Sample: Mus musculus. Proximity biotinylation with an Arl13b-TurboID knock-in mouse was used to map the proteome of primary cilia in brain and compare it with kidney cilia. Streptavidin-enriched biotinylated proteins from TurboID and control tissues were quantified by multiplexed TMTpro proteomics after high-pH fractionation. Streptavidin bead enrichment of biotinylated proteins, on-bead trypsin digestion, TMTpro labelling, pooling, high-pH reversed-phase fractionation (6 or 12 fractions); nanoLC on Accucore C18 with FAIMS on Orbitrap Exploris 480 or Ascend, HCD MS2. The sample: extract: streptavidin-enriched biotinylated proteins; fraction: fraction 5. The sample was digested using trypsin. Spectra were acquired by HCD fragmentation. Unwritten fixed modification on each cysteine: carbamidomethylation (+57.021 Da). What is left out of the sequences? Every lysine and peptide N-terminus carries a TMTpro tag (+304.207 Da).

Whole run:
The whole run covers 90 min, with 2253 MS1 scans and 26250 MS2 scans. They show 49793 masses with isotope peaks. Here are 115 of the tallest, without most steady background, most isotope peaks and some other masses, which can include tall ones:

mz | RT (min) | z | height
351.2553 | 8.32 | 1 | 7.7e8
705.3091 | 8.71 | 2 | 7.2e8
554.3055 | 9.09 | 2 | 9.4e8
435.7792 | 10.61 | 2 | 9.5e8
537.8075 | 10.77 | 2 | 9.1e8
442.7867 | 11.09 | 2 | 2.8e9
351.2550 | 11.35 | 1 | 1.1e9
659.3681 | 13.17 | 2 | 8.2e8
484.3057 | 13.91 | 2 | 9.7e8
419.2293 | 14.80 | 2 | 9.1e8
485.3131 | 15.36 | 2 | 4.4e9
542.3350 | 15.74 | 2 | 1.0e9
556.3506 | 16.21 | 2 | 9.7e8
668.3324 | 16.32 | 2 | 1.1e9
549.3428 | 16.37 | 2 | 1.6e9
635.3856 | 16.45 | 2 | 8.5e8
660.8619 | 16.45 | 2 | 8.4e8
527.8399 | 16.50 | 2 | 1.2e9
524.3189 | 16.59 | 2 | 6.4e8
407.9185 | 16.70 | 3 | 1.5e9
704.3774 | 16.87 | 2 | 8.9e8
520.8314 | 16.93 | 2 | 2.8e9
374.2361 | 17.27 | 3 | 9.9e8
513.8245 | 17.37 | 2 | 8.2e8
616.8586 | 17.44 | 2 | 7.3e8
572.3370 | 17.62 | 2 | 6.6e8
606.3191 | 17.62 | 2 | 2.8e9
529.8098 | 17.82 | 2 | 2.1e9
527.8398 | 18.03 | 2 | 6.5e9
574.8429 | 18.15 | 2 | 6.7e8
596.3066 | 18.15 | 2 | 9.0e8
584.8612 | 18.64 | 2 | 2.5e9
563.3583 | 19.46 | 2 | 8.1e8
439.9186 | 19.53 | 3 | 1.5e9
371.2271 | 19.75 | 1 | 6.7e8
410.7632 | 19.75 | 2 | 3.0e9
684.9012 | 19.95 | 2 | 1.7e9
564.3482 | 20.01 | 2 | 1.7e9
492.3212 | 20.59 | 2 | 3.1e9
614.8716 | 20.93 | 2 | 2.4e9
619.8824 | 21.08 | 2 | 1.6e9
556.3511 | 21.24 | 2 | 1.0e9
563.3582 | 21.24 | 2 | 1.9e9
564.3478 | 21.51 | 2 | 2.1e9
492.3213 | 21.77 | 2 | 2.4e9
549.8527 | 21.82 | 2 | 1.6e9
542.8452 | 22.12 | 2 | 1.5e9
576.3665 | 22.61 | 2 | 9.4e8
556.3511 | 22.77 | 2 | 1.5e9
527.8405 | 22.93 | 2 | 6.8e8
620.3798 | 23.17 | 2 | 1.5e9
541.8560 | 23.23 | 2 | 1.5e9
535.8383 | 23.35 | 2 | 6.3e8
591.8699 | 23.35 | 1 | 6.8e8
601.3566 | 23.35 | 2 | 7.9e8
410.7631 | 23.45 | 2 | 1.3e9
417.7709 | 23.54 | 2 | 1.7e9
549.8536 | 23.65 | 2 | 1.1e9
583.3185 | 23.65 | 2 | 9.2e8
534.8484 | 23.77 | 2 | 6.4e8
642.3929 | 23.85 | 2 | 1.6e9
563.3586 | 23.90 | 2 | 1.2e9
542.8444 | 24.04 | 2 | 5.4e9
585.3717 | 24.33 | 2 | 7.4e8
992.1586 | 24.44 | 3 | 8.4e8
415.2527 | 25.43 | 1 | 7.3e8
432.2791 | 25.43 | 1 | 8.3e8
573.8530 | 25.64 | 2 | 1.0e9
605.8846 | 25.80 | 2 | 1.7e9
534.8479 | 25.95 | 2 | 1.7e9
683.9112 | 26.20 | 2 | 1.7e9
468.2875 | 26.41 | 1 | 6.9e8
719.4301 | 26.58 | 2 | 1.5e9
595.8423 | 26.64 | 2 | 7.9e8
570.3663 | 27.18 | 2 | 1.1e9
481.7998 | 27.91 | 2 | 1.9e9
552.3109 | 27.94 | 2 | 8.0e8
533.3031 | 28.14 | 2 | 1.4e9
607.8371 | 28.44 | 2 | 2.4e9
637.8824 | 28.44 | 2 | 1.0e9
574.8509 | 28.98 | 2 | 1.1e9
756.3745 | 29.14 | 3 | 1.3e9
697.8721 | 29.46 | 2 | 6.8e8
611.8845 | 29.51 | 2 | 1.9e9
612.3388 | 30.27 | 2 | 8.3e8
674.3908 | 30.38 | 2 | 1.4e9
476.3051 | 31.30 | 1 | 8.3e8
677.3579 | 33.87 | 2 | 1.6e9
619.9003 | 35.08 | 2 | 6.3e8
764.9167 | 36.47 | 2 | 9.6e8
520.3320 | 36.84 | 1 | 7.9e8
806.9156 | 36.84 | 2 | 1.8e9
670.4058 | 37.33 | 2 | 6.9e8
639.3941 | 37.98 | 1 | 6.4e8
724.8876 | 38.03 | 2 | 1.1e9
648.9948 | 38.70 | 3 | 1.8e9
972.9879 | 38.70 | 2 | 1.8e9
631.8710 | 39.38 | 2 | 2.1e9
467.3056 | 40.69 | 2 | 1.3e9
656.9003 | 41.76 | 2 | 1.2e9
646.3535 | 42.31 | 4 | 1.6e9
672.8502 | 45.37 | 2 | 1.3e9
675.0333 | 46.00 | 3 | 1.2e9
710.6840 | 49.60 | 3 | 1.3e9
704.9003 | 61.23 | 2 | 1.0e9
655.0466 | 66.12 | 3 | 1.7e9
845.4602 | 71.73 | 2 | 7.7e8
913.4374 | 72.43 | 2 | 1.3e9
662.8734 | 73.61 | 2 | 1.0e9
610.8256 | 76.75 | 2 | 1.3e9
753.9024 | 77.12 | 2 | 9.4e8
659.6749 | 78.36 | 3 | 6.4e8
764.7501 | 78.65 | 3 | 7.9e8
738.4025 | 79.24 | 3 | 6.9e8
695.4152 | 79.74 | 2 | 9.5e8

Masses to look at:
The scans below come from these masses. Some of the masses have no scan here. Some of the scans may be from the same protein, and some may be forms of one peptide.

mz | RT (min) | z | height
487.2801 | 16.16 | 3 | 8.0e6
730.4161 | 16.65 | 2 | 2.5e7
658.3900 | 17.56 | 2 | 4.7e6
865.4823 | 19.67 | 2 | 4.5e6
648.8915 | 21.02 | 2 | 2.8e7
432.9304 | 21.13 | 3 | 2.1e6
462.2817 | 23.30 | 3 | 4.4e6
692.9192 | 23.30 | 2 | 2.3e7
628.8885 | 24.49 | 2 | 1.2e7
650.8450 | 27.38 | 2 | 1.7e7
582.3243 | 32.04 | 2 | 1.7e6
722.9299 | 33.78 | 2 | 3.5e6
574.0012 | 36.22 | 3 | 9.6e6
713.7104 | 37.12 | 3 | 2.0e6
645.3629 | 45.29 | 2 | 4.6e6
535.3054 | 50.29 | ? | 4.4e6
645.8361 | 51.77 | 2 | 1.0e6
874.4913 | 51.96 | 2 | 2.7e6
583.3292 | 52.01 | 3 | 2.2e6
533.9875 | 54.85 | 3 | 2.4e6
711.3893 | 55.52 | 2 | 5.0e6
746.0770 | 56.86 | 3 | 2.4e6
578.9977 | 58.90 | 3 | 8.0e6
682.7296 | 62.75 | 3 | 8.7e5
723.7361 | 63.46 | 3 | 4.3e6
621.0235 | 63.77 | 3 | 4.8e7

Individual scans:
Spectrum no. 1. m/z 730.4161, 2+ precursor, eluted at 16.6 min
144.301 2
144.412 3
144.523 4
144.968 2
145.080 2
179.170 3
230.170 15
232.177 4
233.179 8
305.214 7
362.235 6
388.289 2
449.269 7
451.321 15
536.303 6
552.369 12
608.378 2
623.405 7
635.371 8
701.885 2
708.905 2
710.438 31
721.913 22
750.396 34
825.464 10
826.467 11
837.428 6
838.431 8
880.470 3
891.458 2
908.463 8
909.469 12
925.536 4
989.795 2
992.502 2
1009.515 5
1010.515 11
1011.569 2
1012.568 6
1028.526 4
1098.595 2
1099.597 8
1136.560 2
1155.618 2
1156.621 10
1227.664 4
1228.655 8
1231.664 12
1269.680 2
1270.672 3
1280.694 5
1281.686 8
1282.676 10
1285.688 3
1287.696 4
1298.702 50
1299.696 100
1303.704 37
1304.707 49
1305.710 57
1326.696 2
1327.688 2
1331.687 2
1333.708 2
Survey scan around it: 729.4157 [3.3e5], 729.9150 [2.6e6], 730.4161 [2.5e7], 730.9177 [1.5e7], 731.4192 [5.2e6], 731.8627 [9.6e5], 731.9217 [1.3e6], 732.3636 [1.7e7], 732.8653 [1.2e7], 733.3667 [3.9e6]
Top candidate: GSSVDSATK - 99%
From: Ankyrin-2 (Ank2, Q8C8R3)
Identified fragments: 750.396: b5, 710.438: y4, 451.321: y1, 552.369: y2, 825.464: y5, 635.371: b4, 908.463: b7, 449.269: b2, 305.214: cleaved tag, 623.405: y3, 362.235: b1, 837.428: b6, 536.303: b3, 1009.515: b8, 880.470: a7, 1098.595: y8, 1011.569: y7

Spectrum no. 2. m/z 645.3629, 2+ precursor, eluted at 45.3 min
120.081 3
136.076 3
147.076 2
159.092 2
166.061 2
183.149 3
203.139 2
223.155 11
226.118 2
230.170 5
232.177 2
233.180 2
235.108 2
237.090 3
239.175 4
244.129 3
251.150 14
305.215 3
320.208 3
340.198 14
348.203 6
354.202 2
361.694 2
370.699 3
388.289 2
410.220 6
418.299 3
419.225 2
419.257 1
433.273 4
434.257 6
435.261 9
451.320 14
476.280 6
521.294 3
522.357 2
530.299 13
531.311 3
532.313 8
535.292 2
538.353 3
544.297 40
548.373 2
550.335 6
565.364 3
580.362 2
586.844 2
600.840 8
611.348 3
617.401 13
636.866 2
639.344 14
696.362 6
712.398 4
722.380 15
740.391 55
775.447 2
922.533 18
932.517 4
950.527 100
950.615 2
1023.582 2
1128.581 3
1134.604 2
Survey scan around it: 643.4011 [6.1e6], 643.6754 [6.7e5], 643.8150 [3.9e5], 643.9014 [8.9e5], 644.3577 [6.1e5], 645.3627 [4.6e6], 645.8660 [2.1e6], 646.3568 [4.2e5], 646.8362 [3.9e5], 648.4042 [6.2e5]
Top candidate: NGYTPLHIA - 99%
From: Ankyrin-2 (Ank2, Q8C8R3) (or a close relative)
Identified fragments: 950.527: b6, 740.391: b4, 544.297: b7(2+), 922.533: a6, 722.380: b4-18, 340.198: y3, 639.344: b3, 251.150: int LH, 223.155: int LH-28, 600.840: b8(2+), 550.335: y5, 348.203: int PLH, 476.280: b2, 932.517: b6-18, 712.398: a4, 136.076: immonium Y, 611.348: a3, 305.215: cleaved tag, 203.139: y2, 535.292: b7-18(2+), 419.257: b1

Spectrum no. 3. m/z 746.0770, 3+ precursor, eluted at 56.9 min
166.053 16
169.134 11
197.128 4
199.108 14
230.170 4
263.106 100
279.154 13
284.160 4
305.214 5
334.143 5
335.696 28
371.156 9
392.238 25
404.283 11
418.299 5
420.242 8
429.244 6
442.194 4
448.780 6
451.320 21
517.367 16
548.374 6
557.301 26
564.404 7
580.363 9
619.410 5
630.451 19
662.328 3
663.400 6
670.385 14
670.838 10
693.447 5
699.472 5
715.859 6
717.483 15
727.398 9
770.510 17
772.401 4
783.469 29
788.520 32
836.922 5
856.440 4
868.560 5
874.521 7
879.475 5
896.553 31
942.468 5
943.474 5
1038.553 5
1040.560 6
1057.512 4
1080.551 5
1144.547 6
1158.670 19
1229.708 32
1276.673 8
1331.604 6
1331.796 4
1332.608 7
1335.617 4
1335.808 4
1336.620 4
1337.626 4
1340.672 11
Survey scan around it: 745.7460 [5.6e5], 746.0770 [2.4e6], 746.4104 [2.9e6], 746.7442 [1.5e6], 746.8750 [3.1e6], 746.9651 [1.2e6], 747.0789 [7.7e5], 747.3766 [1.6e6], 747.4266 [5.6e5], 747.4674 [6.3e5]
Top candidate: DHLLIPVSNSEM[Oxidation]EK - 99%
From: N(G),N(G)-dimethylarginine dimethylaminohydrolase 1 (Ddah1, Q9CWS0)
Identified fragments: 896.553: b5, 783.469: b4, 335.696: b3(2+), 557.301: b2, 392.238: b4(2+), 451.320: y1, 670.385: b3, 279.154: b2(2+), 1340.672: y9, 670.838: y9(2+), 580.363: y2, 727.398: y3, 1276.673: y9-64, 420.242: b1, 448.780: b5(2+), 1144.547: y7, 663.400: y3-64, 879.475: y5-64, 943.474: y5, 1080.551: y7-64, 305.214: cleaved tag, 868.560: a5, 856.440: y4, 284.160: int PVS, 1057.512: y6, 662.328: y9-17(2+)

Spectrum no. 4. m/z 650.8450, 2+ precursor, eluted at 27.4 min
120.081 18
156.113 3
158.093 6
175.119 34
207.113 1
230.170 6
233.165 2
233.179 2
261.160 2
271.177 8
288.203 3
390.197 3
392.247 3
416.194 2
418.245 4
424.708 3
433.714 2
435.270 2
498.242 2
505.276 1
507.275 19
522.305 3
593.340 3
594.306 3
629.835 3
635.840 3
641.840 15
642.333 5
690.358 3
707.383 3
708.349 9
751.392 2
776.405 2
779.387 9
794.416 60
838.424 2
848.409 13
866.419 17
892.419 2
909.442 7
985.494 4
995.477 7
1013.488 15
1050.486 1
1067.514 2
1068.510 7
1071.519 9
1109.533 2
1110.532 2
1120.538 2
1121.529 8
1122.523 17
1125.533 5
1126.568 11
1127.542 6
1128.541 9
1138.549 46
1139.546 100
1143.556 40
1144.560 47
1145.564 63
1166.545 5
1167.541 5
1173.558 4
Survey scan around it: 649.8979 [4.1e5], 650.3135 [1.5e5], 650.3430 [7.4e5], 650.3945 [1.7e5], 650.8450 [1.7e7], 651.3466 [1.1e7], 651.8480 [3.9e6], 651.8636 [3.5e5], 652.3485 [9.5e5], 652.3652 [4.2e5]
Top candidate: SDSNASFLR - 99%
From: Ankyrin-2 (Ank2, Q8C8R3)
Identified fragments: 794.416: y7, 175.119: y1, 507.275: b2, 120.081: immonium F, 866.419: b6, 1013.488: b7, 641.840: precursor-18(2+), 848.409: b6-18, 1126.568: b8, 708.349: b4, 779.387: b5, 271.177: y2-17, 995.477: b7-18, 909.442: y8, 158.093: y1-17, 642.333: precursor-17(2+), 418.245: y3-17, 985.494: a7, 593.340: y5, 392.247: b1, 288.203: y2, 522.305: y4, 594.306: b3, 690.358: y6-17, 707.383: y6, 233.165: int FL-28, 776.405: y7-18, 751.392: a5, 435.270: y3, 892.419: y8-17, 261.160: int FL, 838.424: a6, 505.276: y4-17

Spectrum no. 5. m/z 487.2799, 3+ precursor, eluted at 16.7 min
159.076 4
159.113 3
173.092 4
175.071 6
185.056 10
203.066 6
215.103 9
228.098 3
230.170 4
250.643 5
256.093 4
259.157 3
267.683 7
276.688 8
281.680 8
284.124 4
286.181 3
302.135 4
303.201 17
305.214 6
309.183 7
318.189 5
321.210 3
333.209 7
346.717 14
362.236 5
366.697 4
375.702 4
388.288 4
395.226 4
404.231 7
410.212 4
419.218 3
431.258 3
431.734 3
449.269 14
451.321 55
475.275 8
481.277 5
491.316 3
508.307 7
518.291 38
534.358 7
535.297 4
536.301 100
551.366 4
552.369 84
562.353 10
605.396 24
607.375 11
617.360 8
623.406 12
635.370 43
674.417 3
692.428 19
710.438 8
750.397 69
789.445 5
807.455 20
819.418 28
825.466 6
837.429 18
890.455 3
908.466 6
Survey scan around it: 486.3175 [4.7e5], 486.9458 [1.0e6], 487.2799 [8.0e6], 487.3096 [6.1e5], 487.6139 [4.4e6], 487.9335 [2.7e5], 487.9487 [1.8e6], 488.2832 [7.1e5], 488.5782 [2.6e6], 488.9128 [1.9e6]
Same neutral mass as scan 1, in a different charge state and at about the same time. Recurring here: scan 1's b5, b6, b7, y1, y2, y3, y4 and y5.
Top candidate: GSSVDSATK - 99%
From: Ankyrin-2 (Ank2, Q8C8R3)
Identified fragments: 536.301: b3, 552.369: y2, 750.397: b5, 451.321: y1, 635.370: b4, 518.291: b3-18, 819.418: b6-18, 605.396: y3-18, 807.455: y5-18, 692.428: y4-18, 837.429: b6, 303.201: y3-18(2+), 346.717: y4-18(2+), 449.269: b2, 623.406: y3, 607.375: a4, 185.056: int DS-18, 215.103: int VD, 710.438: y4, 276.688: y2(2+), 617.360: b4-18, 404.231: y5-18(2+), 267.683: y2-18(2+), 534.358: y2-18, 508.307: a3, 203.066: int DS, 175.071: int SS, 908.466: b7, 825.466: y5, 305.214: cleaved tag, 362.236: b1, 481.277: precursor-18(3+), 302.135: int SVD, 284.124: int SVD-18, 159.076: int SA, 173.092: int AT, 431.258: b2-18, 890.455: b7-18

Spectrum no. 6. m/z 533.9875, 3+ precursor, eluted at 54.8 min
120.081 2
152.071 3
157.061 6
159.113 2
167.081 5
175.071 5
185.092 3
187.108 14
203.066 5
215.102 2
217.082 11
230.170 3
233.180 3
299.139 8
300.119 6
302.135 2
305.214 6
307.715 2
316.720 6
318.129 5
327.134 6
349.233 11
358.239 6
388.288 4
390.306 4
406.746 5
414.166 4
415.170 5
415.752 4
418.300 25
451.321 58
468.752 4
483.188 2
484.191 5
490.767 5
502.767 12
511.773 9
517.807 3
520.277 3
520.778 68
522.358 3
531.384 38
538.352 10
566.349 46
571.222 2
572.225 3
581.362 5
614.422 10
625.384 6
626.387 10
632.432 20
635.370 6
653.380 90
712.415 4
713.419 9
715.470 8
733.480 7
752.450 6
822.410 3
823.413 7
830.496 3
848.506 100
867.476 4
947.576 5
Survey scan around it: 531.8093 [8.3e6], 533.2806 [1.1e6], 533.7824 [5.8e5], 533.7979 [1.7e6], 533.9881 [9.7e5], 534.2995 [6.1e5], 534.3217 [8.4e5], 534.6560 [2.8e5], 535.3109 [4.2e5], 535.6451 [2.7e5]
Top candidate: ILTTDVSDK - 99%
From: Ankyrin-2 (Ank2, Q8C8R3)
Identified fragments: 848.506: b5, 653.380: y3, 451.321: y1, 566.349: y2, 531.384: b2, 418.300: b1, 632.432: b3, 187.108: int VS, 217.082: int TD, 614.422: b3-18, 715.470: b4-18, 733.480: b4, 752.450: y4, 305.214: cleaved tag, 300.119: int TTD-18, 635.370: y3-18, 203.066: int SD, 318.129: int TTD, 175.071: int SD-28, 947.576: b6, 390.306: a1, 867.476: y5, 830.496: b5-18, 215.102: int DV, 302.135: int DVS, 159.113: int VS-28

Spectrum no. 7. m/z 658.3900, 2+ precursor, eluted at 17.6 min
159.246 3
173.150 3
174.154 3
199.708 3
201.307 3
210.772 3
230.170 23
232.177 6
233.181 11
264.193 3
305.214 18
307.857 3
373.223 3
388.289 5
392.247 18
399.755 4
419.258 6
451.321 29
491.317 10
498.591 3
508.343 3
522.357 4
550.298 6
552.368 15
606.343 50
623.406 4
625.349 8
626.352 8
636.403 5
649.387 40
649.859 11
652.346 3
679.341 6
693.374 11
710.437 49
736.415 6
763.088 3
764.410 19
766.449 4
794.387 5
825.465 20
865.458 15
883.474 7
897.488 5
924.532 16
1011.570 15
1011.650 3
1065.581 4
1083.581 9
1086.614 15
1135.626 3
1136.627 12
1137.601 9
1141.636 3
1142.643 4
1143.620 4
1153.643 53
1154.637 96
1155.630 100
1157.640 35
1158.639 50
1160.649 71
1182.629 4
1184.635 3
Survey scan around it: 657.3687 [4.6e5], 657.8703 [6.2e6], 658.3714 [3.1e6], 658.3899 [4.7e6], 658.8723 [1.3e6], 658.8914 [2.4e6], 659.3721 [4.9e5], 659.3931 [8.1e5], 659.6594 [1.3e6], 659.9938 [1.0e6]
Compared with scan 1, the neutral mass is about 144.05 Da lighter. Recurring here: scan 1's y1, y2, y3, y4 and y5. Shifted by that mass: scan 1's b3 to 392.247 (b1 here), b4 to 491.317 (b2 here), b5 to 606.343 (b3 here), b6 to 693.374 (b4 here), b7 to 764.410 (b5 here).
Top candidate: SVDSATK - 99%
From: Ankyrin-2 (Ank2, Q8C8R3)
Identified fragments: 606.343: b3, 710.437: y4, 649.387: precursor-18(2+), 451.321: y1, 825.465: y5, 764.410: b5, 392.247: b1, 305.214: cleaved tag, 924.532: y6, 552.368: y2, 865.458: b6, 693.374: b4, 491.317: b2, 736.415: a5, 623.406: y3

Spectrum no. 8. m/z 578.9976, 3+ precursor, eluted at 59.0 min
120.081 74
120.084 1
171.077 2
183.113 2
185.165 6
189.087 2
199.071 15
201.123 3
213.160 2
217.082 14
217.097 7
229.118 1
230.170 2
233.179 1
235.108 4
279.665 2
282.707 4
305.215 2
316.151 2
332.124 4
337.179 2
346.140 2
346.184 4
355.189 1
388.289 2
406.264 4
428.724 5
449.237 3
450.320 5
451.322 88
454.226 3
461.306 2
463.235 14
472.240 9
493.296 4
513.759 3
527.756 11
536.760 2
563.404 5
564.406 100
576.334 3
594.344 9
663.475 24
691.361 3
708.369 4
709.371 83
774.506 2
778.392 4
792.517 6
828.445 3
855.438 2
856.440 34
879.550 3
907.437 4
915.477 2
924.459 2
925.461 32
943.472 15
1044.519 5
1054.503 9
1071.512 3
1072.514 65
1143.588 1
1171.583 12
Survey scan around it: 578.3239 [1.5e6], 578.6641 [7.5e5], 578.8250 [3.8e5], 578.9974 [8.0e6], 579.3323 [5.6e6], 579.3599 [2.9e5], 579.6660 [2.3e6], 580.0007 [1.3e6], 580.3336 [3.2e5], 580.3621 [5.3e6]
Top candidate: TSTDFSEVIK - 99%
From: Ankyrin-2 (Ank2, Q8C8R3)
Identified fragments: 564.406: y2, 451.322: y1, 709.371: b4, 120.081: immonium F, 1072.514: b7, 856.440: b5, 925.461: b6-18, 663.475: y3, 943.472: b6, 199.071: int TD-18, 217.082: int TD, 1171.583: b8, 594.344: b3, 1054.503: b7-18, 217.097: int FS-18, 185.165: int VI-28, 792.517: y4, 1044.519: a7, 493.296: b2, 406.264: b1, 235.108: int FS, 282.707: y2(2+), 691.361: b4-18, 828.445: a5, 576.334: b3-18, 879.550: y5, 201.123: int EV-28, 305.215: cleaved tag, 316.151: int SEV, 189.087: int ST, 774.506: y4-18, 213.160: int VI, 171.077: int ST-18, 915.477: a6, 229.118: int EV, 1143.588: a8

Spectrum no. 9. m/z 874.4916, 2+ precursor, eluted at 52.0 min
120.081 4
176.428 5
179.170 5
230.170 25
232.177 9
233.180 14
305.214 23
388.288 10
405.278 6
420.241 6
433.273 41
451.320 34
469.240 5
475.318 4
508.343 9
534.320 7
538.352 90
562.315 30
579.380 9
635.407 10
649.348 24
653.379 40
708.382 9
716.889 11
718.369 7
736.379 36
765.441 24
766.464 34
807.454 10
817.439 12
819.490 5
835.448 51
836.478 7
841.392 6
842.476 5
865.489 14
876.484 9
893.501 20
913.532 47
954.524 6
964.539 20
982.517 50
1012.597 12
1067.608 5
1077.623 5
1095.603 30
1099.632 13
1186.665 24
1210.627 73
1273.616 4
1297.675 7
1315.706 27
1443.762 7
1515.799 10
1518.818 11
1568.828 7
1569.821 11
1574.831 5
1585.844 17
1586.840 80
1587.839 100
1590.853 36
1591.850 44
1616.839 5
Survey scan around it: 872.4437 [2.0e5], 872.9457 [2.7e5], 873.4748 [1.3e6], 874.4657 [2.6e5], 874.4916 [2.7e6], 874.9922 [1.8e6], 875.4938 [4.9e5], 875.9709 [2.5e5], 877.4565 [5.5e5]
Top candidate: QESSVFLDSK - 99%
From: Arf-GAP with coiled-coil, ANK repeat and PH domain-containing protein 2 (Acap2, Q6ZQK5)
Identified fragments: 538.352: y2, 1210.627: b8, 835.448: b5, 982.517: b6, 913.532: y5, 433.273: b1, 653.379: y3, 736.379: b4, 451.320: y1, 766.464: y4, 562.315: b2, 1095.603: b7, 1315.706: y9, 1186.665: y8, 649.348: b3, 305.214: cleaved tag, 865.489: precursor-18(2+), 1099.632: y7, 1012.597: y6, 817.439: b5-18, 807.454: a5, 708.382: a4, 534.320: a2, 718.369: b4-18, 405.278: a1, 954.524: a6, 1067.608: a7, 120.081: immonium F

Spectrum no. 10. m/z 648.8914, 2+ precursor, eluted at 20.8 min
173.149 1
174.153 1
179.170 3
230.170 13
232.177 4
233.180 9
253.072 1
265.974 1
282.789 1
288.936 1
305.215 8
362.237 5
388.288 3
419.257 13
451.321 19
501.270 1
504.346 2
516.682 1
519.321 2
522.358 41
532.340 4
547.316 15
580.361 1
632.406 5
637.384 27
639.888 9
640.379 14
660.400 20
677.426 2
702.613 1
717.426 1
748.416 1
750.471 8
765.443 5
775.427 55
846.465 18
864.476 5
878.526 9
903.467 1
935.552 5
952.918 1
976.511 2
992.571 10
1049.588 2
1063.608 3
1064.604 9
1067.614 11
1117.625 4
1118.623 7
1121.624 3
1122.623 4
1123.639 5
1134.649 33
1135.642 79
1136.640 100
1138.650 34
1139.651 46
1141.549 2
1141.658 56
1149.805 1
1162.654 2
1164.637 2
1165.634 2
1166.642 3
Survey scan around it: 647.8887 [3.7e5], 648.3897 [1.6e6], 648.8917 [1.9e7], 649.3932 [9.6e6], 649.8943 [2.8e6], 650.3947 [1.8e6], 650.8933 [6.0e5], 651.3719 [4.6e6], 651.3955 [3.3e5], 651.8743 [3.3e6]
Top candidate: GGQIDAK - 99%
From: Ankyrin-2 (Ank2, Q8C8R3)
Identified fragments: 775.427: b5, 522.358: y2, 637.384: y3, 660.400: b4, 451.321: y1, 846.465: b6, 547.316: b3, 640.379: precursor-17(2+), 419.257: b2, 878.526: y5, 639.888: precursor-18(2+), 750.471: y4, 305.215: cleaved tag, 935.552: y6, 632.406: a4, 362.237: b1, 519.321: a3, 504.346: y2-18

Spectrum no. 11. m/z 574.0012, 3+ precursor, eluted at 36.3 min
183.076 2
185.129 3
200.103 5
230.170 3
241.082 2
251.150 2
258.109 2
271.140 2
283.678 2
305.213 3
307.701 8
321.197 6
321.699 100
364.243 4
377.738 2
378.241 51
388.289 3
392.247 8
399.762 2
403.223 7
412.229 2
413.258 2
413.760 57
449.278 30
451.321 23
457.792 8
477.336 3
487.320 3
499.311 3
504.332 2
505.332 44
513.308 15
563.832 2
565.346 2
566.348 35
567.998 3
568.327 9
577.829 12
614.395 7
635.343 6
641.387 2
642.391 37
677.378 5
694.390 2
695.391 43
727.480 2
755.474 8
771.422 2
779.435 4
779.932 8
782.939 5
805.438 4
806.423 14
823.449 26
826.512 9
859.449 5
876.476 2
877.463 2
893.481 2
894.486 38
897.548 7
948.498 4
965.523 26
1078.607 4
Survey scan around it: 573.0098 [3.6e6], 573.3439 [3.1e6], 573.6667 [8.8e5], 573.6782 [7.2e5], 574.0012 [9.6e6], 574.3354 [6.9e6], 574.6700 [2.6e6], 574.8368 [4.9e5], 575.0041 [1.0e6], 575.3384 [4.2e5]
Top candidate: SLHLAAQEDK - 99%
From: Ankyrin-2 (Ank2, Q8C8R3)
Identified fragments: 321.699: b3(2+), 413.760: b5(2+), 378.241: b4(2+), 505.332: b2, 695.391: y3, 894.486: y5, 642.391: b3, 566.348: y2, 449.278: b6(2+), 965.523: y6, 823.449: y4, 451.321: y1, 513.308: b7(2+), 806.423: y4-17, 577.829: b8(2+), 826.512: b5, 568.327: precursor-17(3+), 755.474: b4, 392.247: b1, 897.548: b6, 614.395: a3, 403.223: y4-18(2+), 635.343: b9(2+), 677.378: y3-18, 200.103: int AQ, 805.438: y4-18, 948.498: y6-17, 1078.607: y7, 567.998: precursor-18(3+), 185.129: int LA, 487.320: b2-18, 477.336: a2, 305.213: cleaved tag, 251.150: int LH, 876.476: y5-18, 258.109: int QE, 877.463: y5-17, 412.229: y4(2+), 727.480: a4, 271.140: int AAQ, 283.678: y2(2+)

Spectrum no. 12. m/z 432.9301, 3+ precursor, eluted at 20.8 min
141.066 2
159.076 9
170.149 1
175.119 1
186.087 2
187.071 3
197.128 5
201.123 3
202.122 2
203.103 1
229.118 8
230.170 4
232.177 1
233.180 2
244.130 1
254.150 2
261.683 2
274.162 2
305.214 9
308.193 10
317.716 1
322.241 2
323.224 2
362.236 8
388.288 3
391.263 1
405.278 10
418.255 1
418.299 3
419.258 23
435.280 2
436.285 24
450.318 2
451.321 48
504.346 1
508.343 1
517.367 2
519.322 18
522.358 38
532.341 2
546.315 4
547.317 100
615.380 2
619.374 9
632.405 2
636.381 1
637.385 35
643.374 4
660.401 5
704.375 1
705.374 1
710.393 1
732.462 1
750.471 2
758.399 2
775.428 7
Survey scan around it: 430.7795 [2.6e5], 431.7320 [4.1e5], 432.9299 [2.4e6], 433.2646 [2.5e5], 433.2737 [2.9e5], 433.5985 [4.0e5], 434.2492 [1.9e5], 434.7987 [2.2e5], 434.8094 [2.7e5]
Same neutral mass as scan 10, in a different charge state and at about the same time. The peaks in common include that scan's b2, b3, b4, b5, y1, y2, y3 and y4.
Top candidate: GGQIDAK - 99%
From: Ankyrin-2 (Ank2, Q8C8R3)
Identified fragments: 547.317: b3, 451.321: y1, 522.358: y2, 637.385: y3, 419.258: b2, 519.322: a3, 619.374: y3-18, 159.076: int DA-28, 305.214: cleaved tag, 229.118: int ID, 362.236: b1, 775.428: b5, 660.401: b4, 643.374: b4-17, 187.071: int DA, 201.123: int ID-28, 750.471: y4, 758.399: b5-17, 632.405: a4, 186.087: int GQ, 261.683: y2(2+), 391.263: a2, 504.346: y2-18, 732.462: y4-18

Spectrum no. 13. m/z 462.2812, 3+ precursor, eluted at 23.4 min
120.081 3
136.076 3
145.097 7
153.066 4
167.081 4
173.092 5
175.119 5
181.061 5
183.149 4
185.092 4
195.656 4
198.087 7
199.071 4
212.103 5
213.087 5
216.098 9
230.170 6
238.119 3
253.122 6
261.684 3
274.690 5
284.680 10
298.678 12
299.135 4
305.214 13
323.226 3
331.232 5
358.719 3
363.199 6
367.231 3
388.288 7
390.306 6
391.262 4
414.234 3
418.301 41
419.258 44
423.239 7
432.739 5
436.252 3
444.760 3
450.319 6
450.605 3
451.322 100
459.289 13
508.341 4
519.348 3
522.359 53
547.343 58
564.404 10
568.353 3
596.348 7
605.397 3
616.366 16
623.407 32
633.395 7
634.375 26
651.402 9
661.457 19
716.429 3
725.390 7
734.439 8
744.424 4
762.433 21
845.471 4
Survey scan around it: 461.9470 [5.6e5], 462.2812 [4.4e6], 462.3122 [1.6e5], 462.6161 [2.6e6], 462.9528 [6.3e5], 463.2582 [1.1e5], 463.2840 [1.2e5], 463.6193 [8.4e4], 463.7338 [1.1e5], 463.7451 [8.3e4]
Top candidate: IESQTAK - 95%
From: Ankyrin-2 (Ank2, Q8C8R3)
Identified fragments: 451.322: y1, 547.343: b2, 522.359: y2, 418.301: b1, 623.407: y3, 634.375: b3, 762.433: b4, 616.366: b3-18, 305.214: cleaved tag, 216.098: int SQ, 734.439: y4-17, 145.097: int TA-28, 198.087: int SQ-18, 390.306: a1, 173.092: int TA, 744.424: b4-18, 845.471: b5-18, 261.684: y2(2+), 605.397: y3-18, 519.348: a2, 367.231: y4-18(2+)

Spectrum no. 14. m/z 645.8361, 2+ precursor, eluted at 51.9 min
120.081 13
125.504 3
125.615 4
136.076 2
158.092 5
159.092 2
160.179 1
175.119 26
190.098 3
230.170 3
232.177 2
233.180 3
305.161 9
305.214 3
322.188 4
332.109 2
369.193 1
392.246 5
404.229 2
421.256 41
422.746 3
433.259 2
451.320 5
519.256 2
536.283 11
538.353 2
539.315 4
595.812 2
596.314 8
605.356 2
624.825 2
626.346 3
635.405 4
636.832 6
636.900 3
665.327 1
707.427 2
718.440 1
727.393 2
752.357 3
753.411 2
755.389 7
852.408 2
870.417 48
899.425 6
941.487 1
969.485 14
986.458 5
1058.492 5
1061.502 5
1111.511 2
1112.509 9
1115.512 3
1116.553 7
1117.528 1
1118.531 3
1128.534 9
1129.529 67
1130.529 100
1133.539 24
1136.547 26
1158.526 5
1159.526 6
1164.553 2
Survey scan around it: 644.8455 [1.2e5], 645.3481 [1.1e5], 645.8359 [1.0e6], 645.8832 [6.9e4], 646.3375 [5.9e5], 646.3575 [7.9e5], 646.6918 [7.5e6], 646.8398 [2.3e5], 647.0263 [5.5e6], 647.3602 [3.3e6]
Top candidate: SFSEDVFR - 99%
From: A kinase anchor protein 11 (Akap11, E9Q777)
Identified fragments: 870.417: b5, 421.256: y3, 175.119: y1, 969.485: b6, 120.081: immonium F, 536.283: y4, 305.161: y2-17, 1116.553: b7, 755.389: b4, 899.425: y7, 636.832: precursor-18(2+), 392.246: b1, 158.092: y1-17, 539.315: b2, 322.188: y2, 305.214: cleaved tag, 626.346: b3, 752.357: y6, 519.256: y4-17, 332.109: int SED, 404.229: y3-17, 727.393: a4, 852.408: b5-18, 941.487: a6, 665.327: y5

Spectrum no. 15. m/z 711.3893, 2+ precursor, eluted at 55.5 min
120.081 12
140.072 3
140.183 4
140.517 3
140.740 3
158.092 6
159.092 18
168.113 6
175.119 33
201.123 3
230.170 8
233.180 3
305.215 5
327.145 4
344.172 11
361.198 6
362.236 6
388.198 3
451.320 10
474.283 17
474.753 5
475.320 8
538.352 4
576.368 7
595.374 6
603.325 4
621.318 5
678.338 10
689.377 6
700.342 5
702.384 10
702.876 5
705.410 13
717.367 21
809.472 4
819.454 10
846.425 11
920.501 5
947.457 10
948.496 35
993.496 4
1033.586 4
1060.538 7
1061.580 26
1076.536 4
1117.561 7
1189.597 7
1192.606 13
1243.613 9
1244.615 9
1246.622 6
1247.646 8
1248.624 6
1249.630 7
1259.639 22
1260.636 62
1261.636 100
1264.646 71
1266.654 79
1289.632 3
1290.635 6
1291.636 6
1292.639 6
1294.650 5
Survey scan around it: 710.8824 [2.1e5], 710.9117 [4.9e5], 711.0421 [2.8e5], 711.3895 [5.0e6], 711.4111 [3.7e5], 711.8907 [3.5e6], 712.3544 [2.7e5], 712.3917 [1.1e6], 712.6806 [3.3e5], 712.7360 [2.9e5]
Top candidate: GLTENELWR - 99%
From: Sideroflexin-1 (Sfxn1, Q99JR1)
Identified fragments: 948.496: b6, 175.119: y1, 1061.580: b7, 717.367: y5, 159.092: immonium W, 474.283: y3, 705.410: b4, 344.172: y2-17, 947.457: y7, 702.384: precursor-18(2+), 819.454: b5, 475.320: b2, 576.368: b3, 1060.538: y8, 362.236: b1, 361.198: y2, 158.092: y1-17, 700.342: y5-17, 920.501: a6, 702.876: precursor-17(2+), 305.215: cleaved tag, 603.325: y4, 1033.586: a7

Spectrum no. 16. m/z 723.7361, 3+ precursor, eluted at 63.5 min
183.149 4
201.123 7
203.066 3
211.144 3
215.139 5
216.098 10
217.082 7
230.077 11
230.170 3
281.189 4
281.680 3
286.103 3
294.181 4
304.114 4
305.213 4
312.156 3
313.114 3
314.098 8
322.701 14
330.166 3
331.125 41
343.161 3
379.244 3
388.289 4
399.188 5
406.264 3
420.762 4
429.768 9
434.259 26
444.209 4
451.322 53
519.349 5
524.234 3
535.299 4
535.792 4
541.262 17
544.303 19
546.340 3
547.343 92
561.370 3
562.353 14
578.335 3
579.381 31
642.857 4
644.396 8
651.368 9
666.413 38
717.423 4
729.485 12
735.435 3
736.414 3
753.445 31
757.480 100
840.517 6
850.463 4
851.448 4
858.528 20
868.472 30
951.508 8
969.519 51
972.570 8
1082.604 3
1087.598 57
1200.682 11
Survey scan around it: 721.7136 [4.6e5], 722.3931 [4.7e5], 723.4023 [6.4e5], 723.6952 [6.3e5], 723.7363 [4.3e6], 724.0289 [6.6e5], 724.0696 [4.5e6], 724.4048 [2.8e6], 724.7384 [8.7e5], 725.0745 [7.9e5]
Top candidate: ELPITNDITDSSQK - 99%
From: Ankyrin-2 (Ank2, Q8C8R3)
Identified fragments: 757.480: b4, 547.343: b2, 1087.598: b7, 451.322: y1, 969.519: y6, 331.125: int TND, 666.413: y3, 579.381: y2, 753.445: y4, 868.472: y5, 434.259: b1, 858.528: b5, 541.262: int PITND, 562.353: y2-17, 729.485: a4, 230.077: int ND, 1200.682: b8, 216.098: int TN, 644.396: b3, 972.570: b6, 951.508: y6-18, 217.082: int TD, 840.517: b5-18, 519.349: a2, 215.139: int IT, 183.149: int LP-28, 444.209: int ITND, 850.463: y5-18, 305.213: cleaved tag, 304.114: int TDS, 851.448: y5-17, 561.370: y2-18, 281.680: y2-17(2+), 330.166: int DIT, 735.435: y4-18, 343.161: int NDI, 286.103: int TDS-18, 203.066: int DS, 313.114: int TND-18, 1082.604: y7, 211.144: int LP, 312.156: int DIT-18, 736.414: y4-17, 406.264: a1

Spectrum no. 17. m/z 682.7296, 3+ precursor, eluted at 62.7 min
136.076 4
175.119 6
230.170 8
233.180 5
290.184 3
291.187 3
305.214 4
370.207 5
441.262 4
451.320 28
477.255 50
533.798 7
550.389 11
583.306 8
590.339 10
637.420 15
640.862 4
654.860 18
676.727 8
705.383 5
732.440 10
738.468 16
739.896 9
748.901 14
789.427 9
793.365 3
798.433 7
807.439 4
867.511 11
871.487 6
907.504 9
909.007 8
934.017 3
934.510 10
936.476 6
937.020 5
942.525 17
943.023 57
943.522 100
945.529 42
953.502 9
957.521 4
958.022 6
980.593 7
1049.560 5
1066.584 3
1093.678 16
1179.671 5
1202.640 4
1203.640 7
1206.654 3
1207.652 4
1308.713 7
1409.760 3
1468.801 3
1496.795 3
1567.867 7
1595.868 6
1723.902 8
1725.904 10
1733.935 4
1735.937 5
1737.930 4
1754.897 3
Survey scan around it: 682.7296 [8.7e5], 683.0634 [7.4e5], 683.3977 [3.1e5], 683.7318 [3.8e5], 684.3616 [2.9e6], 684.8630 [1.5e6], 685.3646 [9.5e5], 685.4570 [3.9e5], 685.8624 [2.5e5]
Top candidate: YDRVDIIETSVK - 99%
From: Elongator complex protein 1 (Elp1, Q7TT37)
Identified fragments: 477.255: b5(2+), 451.320: y1, 654.860: b8(2+), 738.468: y4, 1093.678: y7, 637.420: y3, 748.901: b10(2+), 550.389: y2, 867.511: y5, 732.440: y10(2+), 590.339: b7(2+), 953.502: b5, 739.896: b10-18(2+), 789.427: b11-18(2+), 583.306: b2, 676.727: precursor-18(3+), 533.798: b6(2+), 1308.713: b8, 980.593: y6, 798.433: b11(2+), 1567.867: a11, 1595.868: b11, 936.476: b5-17, 705.383: b9(2+), 1049.560: b6-17, 370.207: b3(2+), 1179.671: b7, 305.214: cleaved tag, 136.076: immonium Y, 1409.760: b9, 1496.795: b10, 1468.801: a10, 1066.584: b6

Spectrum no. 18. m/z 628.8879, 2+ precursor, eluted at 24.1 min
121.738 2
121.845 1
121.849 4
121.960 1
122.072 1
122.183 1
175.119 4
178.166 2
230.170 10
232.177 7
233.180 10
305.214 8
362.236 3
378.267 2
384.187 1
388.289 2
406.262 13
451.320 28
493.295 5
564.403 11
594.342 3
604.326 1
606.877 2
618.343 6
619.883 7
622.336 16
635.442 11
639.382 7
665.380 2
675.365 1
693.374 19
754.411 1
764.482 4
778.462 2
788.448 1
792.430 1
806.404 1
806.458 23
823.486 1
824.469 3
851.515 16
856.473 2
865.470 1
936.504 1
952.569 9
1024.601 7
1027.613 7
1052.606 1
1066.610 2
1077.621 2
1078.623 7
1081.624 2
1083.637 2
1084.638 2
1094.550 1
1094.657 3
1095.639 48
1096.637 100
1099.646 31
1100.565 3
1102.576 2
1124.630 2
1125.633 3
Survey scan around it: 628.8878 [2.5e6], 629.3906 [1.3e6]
Top candidate: none found

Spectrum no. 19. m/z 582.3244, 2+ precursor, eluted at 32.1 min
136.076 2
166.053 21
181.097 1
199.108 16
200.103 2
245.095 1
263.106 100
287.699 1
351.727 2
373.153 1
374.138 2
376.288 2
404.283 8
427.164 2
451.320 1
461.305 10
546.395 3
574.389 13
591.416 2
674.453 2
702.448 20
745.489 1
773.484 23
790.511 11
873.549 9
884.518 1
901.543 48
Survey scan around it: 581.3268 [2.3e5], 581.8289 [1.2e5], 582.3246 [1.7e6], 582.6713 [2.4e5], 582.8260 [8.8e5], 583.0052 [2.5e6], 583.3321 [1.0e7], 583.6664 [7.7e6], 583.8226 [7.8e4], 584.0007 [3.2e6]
Top candidate: VGLQAQPM[Oxidation] - 99%
From: Ankyrin-2 (Ank2, Q8C8R3)
Identified fragments: 263.106: y2, 901.543: b6, 773.484: b5, 166.053: y1, 702.448: b4, 199.108: y2-64, 574.389: b3, 461.305: b2, 873.549: a6, 404.283: b1, 546.395: a3, 200.103: int QA, 374.138: y3-17, 674.453: a4, 376.288: a1, 745.489: a5, 884.518: b6-17, 245.095: y2-18, 373.153: y3-18

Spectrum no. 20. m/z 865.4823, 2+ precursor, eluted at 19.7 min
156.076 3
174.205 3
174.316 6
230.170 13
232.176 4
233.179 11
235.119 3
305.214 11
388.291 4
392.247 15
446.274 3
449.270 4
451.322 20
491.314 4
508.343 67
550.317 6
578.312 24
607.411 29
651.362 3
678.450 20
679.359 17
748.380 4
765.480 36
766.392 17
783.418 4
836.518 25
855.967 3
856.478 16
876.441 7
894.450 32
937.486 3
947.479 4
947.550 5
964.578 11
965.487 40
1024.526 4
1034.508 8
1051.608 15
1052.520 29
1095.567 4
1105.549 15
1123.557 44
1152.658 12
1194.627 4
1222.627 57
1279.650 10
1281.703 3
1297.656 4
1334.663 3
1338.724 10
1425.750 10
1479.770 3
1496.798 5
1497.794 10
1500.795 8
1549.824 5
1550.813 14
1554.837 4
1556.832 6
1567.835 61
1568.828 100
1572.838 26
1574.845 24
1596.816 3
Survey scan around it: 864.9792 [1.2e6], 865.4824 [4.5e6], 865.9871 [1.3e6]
Top candidate: SGETSQASAVGK - 99%
From: Ankyrin-2 (Ank2, Q8C8R3)
Identified fragments: 508.343: y2, 1222.627: b10, 1123.557: b9, 965.487: b7, 765.480: y5, 894.450: b6, 607.411: y3, 1052.520: b8, 836.518: y6, 578.312: b3, 678.450: y4, 451.322: y1, 766.392: b5, 679.359: b4, 856.478: precursor-18(2+), 1105.549: b9-18, 1051.608: y8, 392.247: b1, 1152.658: y9, 305.214: cleaved tag, 964.578: y7, 1338.724: y11, 1279.650: b11, 1034.508: b8-18, 876.441: b6-18, 550.317: a3, 947.550: y7-17, 1095.567: a9, 748.380: b5-18, 1194.627: a10, 449.270: b2, 491.314: y2-17, 1024.526: a8, 947.479: b7-18, 1281.703: y10, 651.362: a4

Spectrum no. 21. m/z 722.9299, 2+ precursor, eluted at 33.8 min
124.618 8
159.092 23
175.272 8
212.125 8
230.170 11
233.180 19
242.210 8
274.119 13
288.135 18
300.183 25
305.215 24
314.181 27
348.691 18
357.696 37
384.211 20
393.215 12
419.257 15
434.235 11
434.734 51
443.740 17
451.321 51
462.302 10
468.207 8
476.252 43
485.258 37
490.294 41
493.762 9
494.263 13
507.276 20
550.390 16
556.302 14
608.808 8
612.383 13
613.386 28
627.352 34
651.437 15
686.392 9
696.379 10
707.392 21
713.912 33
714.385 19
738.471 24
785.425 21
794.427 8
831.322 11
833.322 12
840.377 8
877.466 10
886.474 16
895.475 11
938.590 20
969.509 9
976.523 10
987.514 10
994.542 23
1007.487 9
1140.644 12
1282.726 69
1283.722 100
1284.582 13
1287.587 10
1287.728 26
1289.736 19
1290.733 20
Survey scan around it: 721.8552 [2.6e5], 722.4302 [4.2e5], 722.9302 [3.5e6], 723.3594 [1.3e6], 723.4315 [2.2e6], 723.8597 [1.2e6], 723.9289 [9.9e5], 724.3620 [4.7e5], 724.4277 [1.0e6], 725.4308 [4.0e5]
Top candidate: SDSLSTVK - 98%
From: Ankyrin-2 (Ank2, Q8C8R3)
Identified fragments: 451.321: y1, 305.215: cleaved tag, 738.471: y4, 994.542: b7, 707.392: b4, 507.276: b2, 938.590: y6, 550.390: y2, 651.437: y3, 895.475: b6, 976.523: b7-18, 877.466: b6-18, 794.427: b5

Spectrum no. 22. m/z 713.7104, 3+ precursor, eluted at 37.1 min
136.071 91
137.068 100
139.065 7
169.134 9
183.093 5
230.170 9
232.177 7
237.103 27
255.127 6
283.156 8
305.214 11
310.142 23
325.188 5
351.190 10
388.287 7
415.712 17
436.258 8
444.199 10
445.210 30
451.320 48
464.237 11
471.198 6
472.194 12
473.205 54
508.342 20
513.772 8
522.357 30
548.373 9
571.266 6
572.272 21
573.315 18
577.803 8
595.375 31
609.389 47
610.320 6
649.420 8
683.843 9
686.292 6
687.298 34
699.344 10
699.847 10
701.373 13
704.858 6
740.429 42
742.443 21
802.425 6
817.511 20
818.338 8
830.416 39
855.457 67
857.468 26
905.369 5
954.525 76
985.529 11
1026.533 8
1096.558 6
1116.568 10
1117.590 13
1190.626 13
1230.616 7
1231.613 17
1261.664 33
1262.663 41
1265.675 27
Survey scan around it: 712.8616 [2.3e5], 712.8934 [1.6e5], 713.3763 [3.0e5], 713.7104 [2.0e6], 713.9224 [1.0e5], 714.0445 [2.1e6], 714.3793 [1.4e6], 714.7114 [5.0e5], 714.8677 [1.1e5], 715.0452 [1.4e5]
Top candidate: MHQEPVQQDFSGK - 99%
From: Ankyrin-2 (Ank2, Q8C8R3)
Identified fragments: 451.320: y1, 830.416: b4, 595.375: y3, 857.468: y5, 742.443: y4, 508.342: y2, 573.315: b2, 415.712: b4(2+), 701.373: b3, 305.214: cleaved tag, 464.237: b5(2+), 985.529: y6, 699.847: b9(2+) isotope, 351.190: b3(2+), 699.344: b9(2+), 513.772: b6(2+), 436.258: b1, 1026.533: b6, 577.803: b7(2+), 802.425: a4, 1096.558: y7-17, 325.188: int PVQ

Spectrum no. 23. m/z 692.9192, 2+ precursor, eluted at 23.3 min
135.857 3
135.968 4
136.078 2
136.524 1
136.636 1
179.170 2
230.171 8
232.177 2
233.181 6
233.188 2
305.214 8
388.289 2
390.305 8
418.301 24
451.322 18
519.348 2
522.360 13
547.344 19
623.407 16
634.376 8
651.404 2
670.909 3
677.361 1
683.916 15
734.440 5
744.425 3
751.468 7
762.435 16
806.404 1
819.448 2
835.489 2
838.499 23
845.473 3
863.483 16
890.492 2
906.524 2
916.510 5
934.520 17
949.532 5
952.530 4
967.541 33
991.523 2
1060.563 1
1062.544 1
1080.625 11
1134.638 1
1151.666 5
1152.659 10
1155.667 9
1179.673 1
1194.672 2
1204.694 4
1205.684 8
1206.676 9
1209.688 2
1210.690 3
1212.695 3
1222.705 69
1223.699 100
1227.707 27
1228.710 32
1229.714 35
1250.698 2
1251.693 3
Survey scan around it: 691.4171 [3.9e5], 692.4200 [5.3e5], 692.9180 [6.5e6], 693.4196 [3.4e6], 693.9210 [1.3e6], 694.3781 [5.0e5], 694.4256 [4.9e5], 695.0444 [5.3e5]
Same neutral mass as scan 13, in a different charge state and at about the same time. Recurring here: scan 13's b1, b2, b3, b4, y1, y2 and y3.
Top candidate: IESQTAK - 99%
From: Ankyrin-2 (Ank2, Q8C8R3)
Identified fragments: 967.541: y6, 418.301: b1, 838.499: y5, 547.344: b2, 451.322: y1, 934.520: b6, 623.407: y3, 863.483: b5, 762.435: b4, 683.916: precursor-18(2+), 522.360: y2, 390.305: a1, 634.376: b3, 305.214: cleaved tag, 751.468: y4, 916.510: b6-18, 734.440: y4-17, 949.532: y6-18, 744.425: b4-18, 845.473: b5-18, 519.348: a2, 835.489: a5, 906.524: a6

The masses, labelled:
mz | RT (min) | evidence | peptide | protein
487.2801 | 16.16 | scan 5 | GSSVDSATK | Ank2
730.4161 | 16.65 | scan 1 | GSSVDSATK | Ank2
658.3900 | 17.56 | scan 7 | SVDSATK | Ank2
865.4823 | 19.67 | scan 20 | SGETSQASAVGK | Ank2
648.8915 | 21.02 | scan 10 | GGQIDAK | Ank2
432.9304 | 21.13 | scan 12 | GGQIDAK | Ank2
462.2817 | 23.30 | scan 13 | IESQTAK | Ank2
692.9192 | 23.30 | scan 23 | IESQTAK | Ank2
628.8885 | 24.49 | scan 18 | no label | -
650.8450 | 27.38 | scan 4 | SDSNASFLR | Ank2
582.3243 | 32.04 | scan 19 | VGLQAQPM[Oxidation] | Ank2
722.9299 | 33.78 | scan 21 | SDSLSTVK | Ank2
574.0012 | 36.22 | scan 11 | SLHLAAQEDK | Ank2
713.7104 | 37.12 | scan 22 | MHQEPVQQDFSGK | Ank2
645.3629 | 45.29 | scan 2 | NGYTPLHIA | Ank2 (or a close relative)
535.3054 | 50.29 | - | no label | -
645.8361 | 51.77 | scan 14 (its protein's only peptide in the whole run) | SFSEDVFR | Akap11 (rests on one peptide)
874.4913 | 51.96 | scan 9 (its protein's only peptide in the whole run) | QESSVFLDSK | Acap2 (rests on one peptide)
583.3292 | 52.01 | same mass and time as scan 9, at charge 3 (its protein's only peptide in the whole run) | QESSVFLDSK | Acap2 (rests on one peptide)
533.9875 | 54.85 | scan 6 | ILTTDVSDK | Ank2
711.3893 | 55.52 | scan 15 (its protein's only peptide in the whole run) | GLTENELWR | Sfxn1 (rests on one peptide)
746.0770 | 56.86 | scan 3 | DHLLIPVSNSEM[Oxidation]EK | Ddah1
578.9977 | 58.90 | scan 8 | TSTDFSEVIK | Ank2
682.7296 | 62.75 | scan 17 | YDRVDIIETSVK | Elp1
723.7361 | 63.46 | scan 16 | ELPITNDITDSSQK | Ank2
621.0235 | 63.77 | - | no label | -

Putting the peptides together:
- Scans 1, 2, 4, 5, 6, 7, 8, 10, 11, 12, 13, 16, 19, 20, 21, 22 and 23: 14 peptides of Ankyrin-2 (Ank2, Q8C8R3). These scans cover residues 29-37, 87-95, 289-295, 628-636, 698-707, 1161-1168, 1487-1495, 1628-1639, 2010-2016, 2095-2104, 2241-2254, 3188-3195 and 3695-3707 of its 3898 residues. 1 of the peptides could also come from a close relative.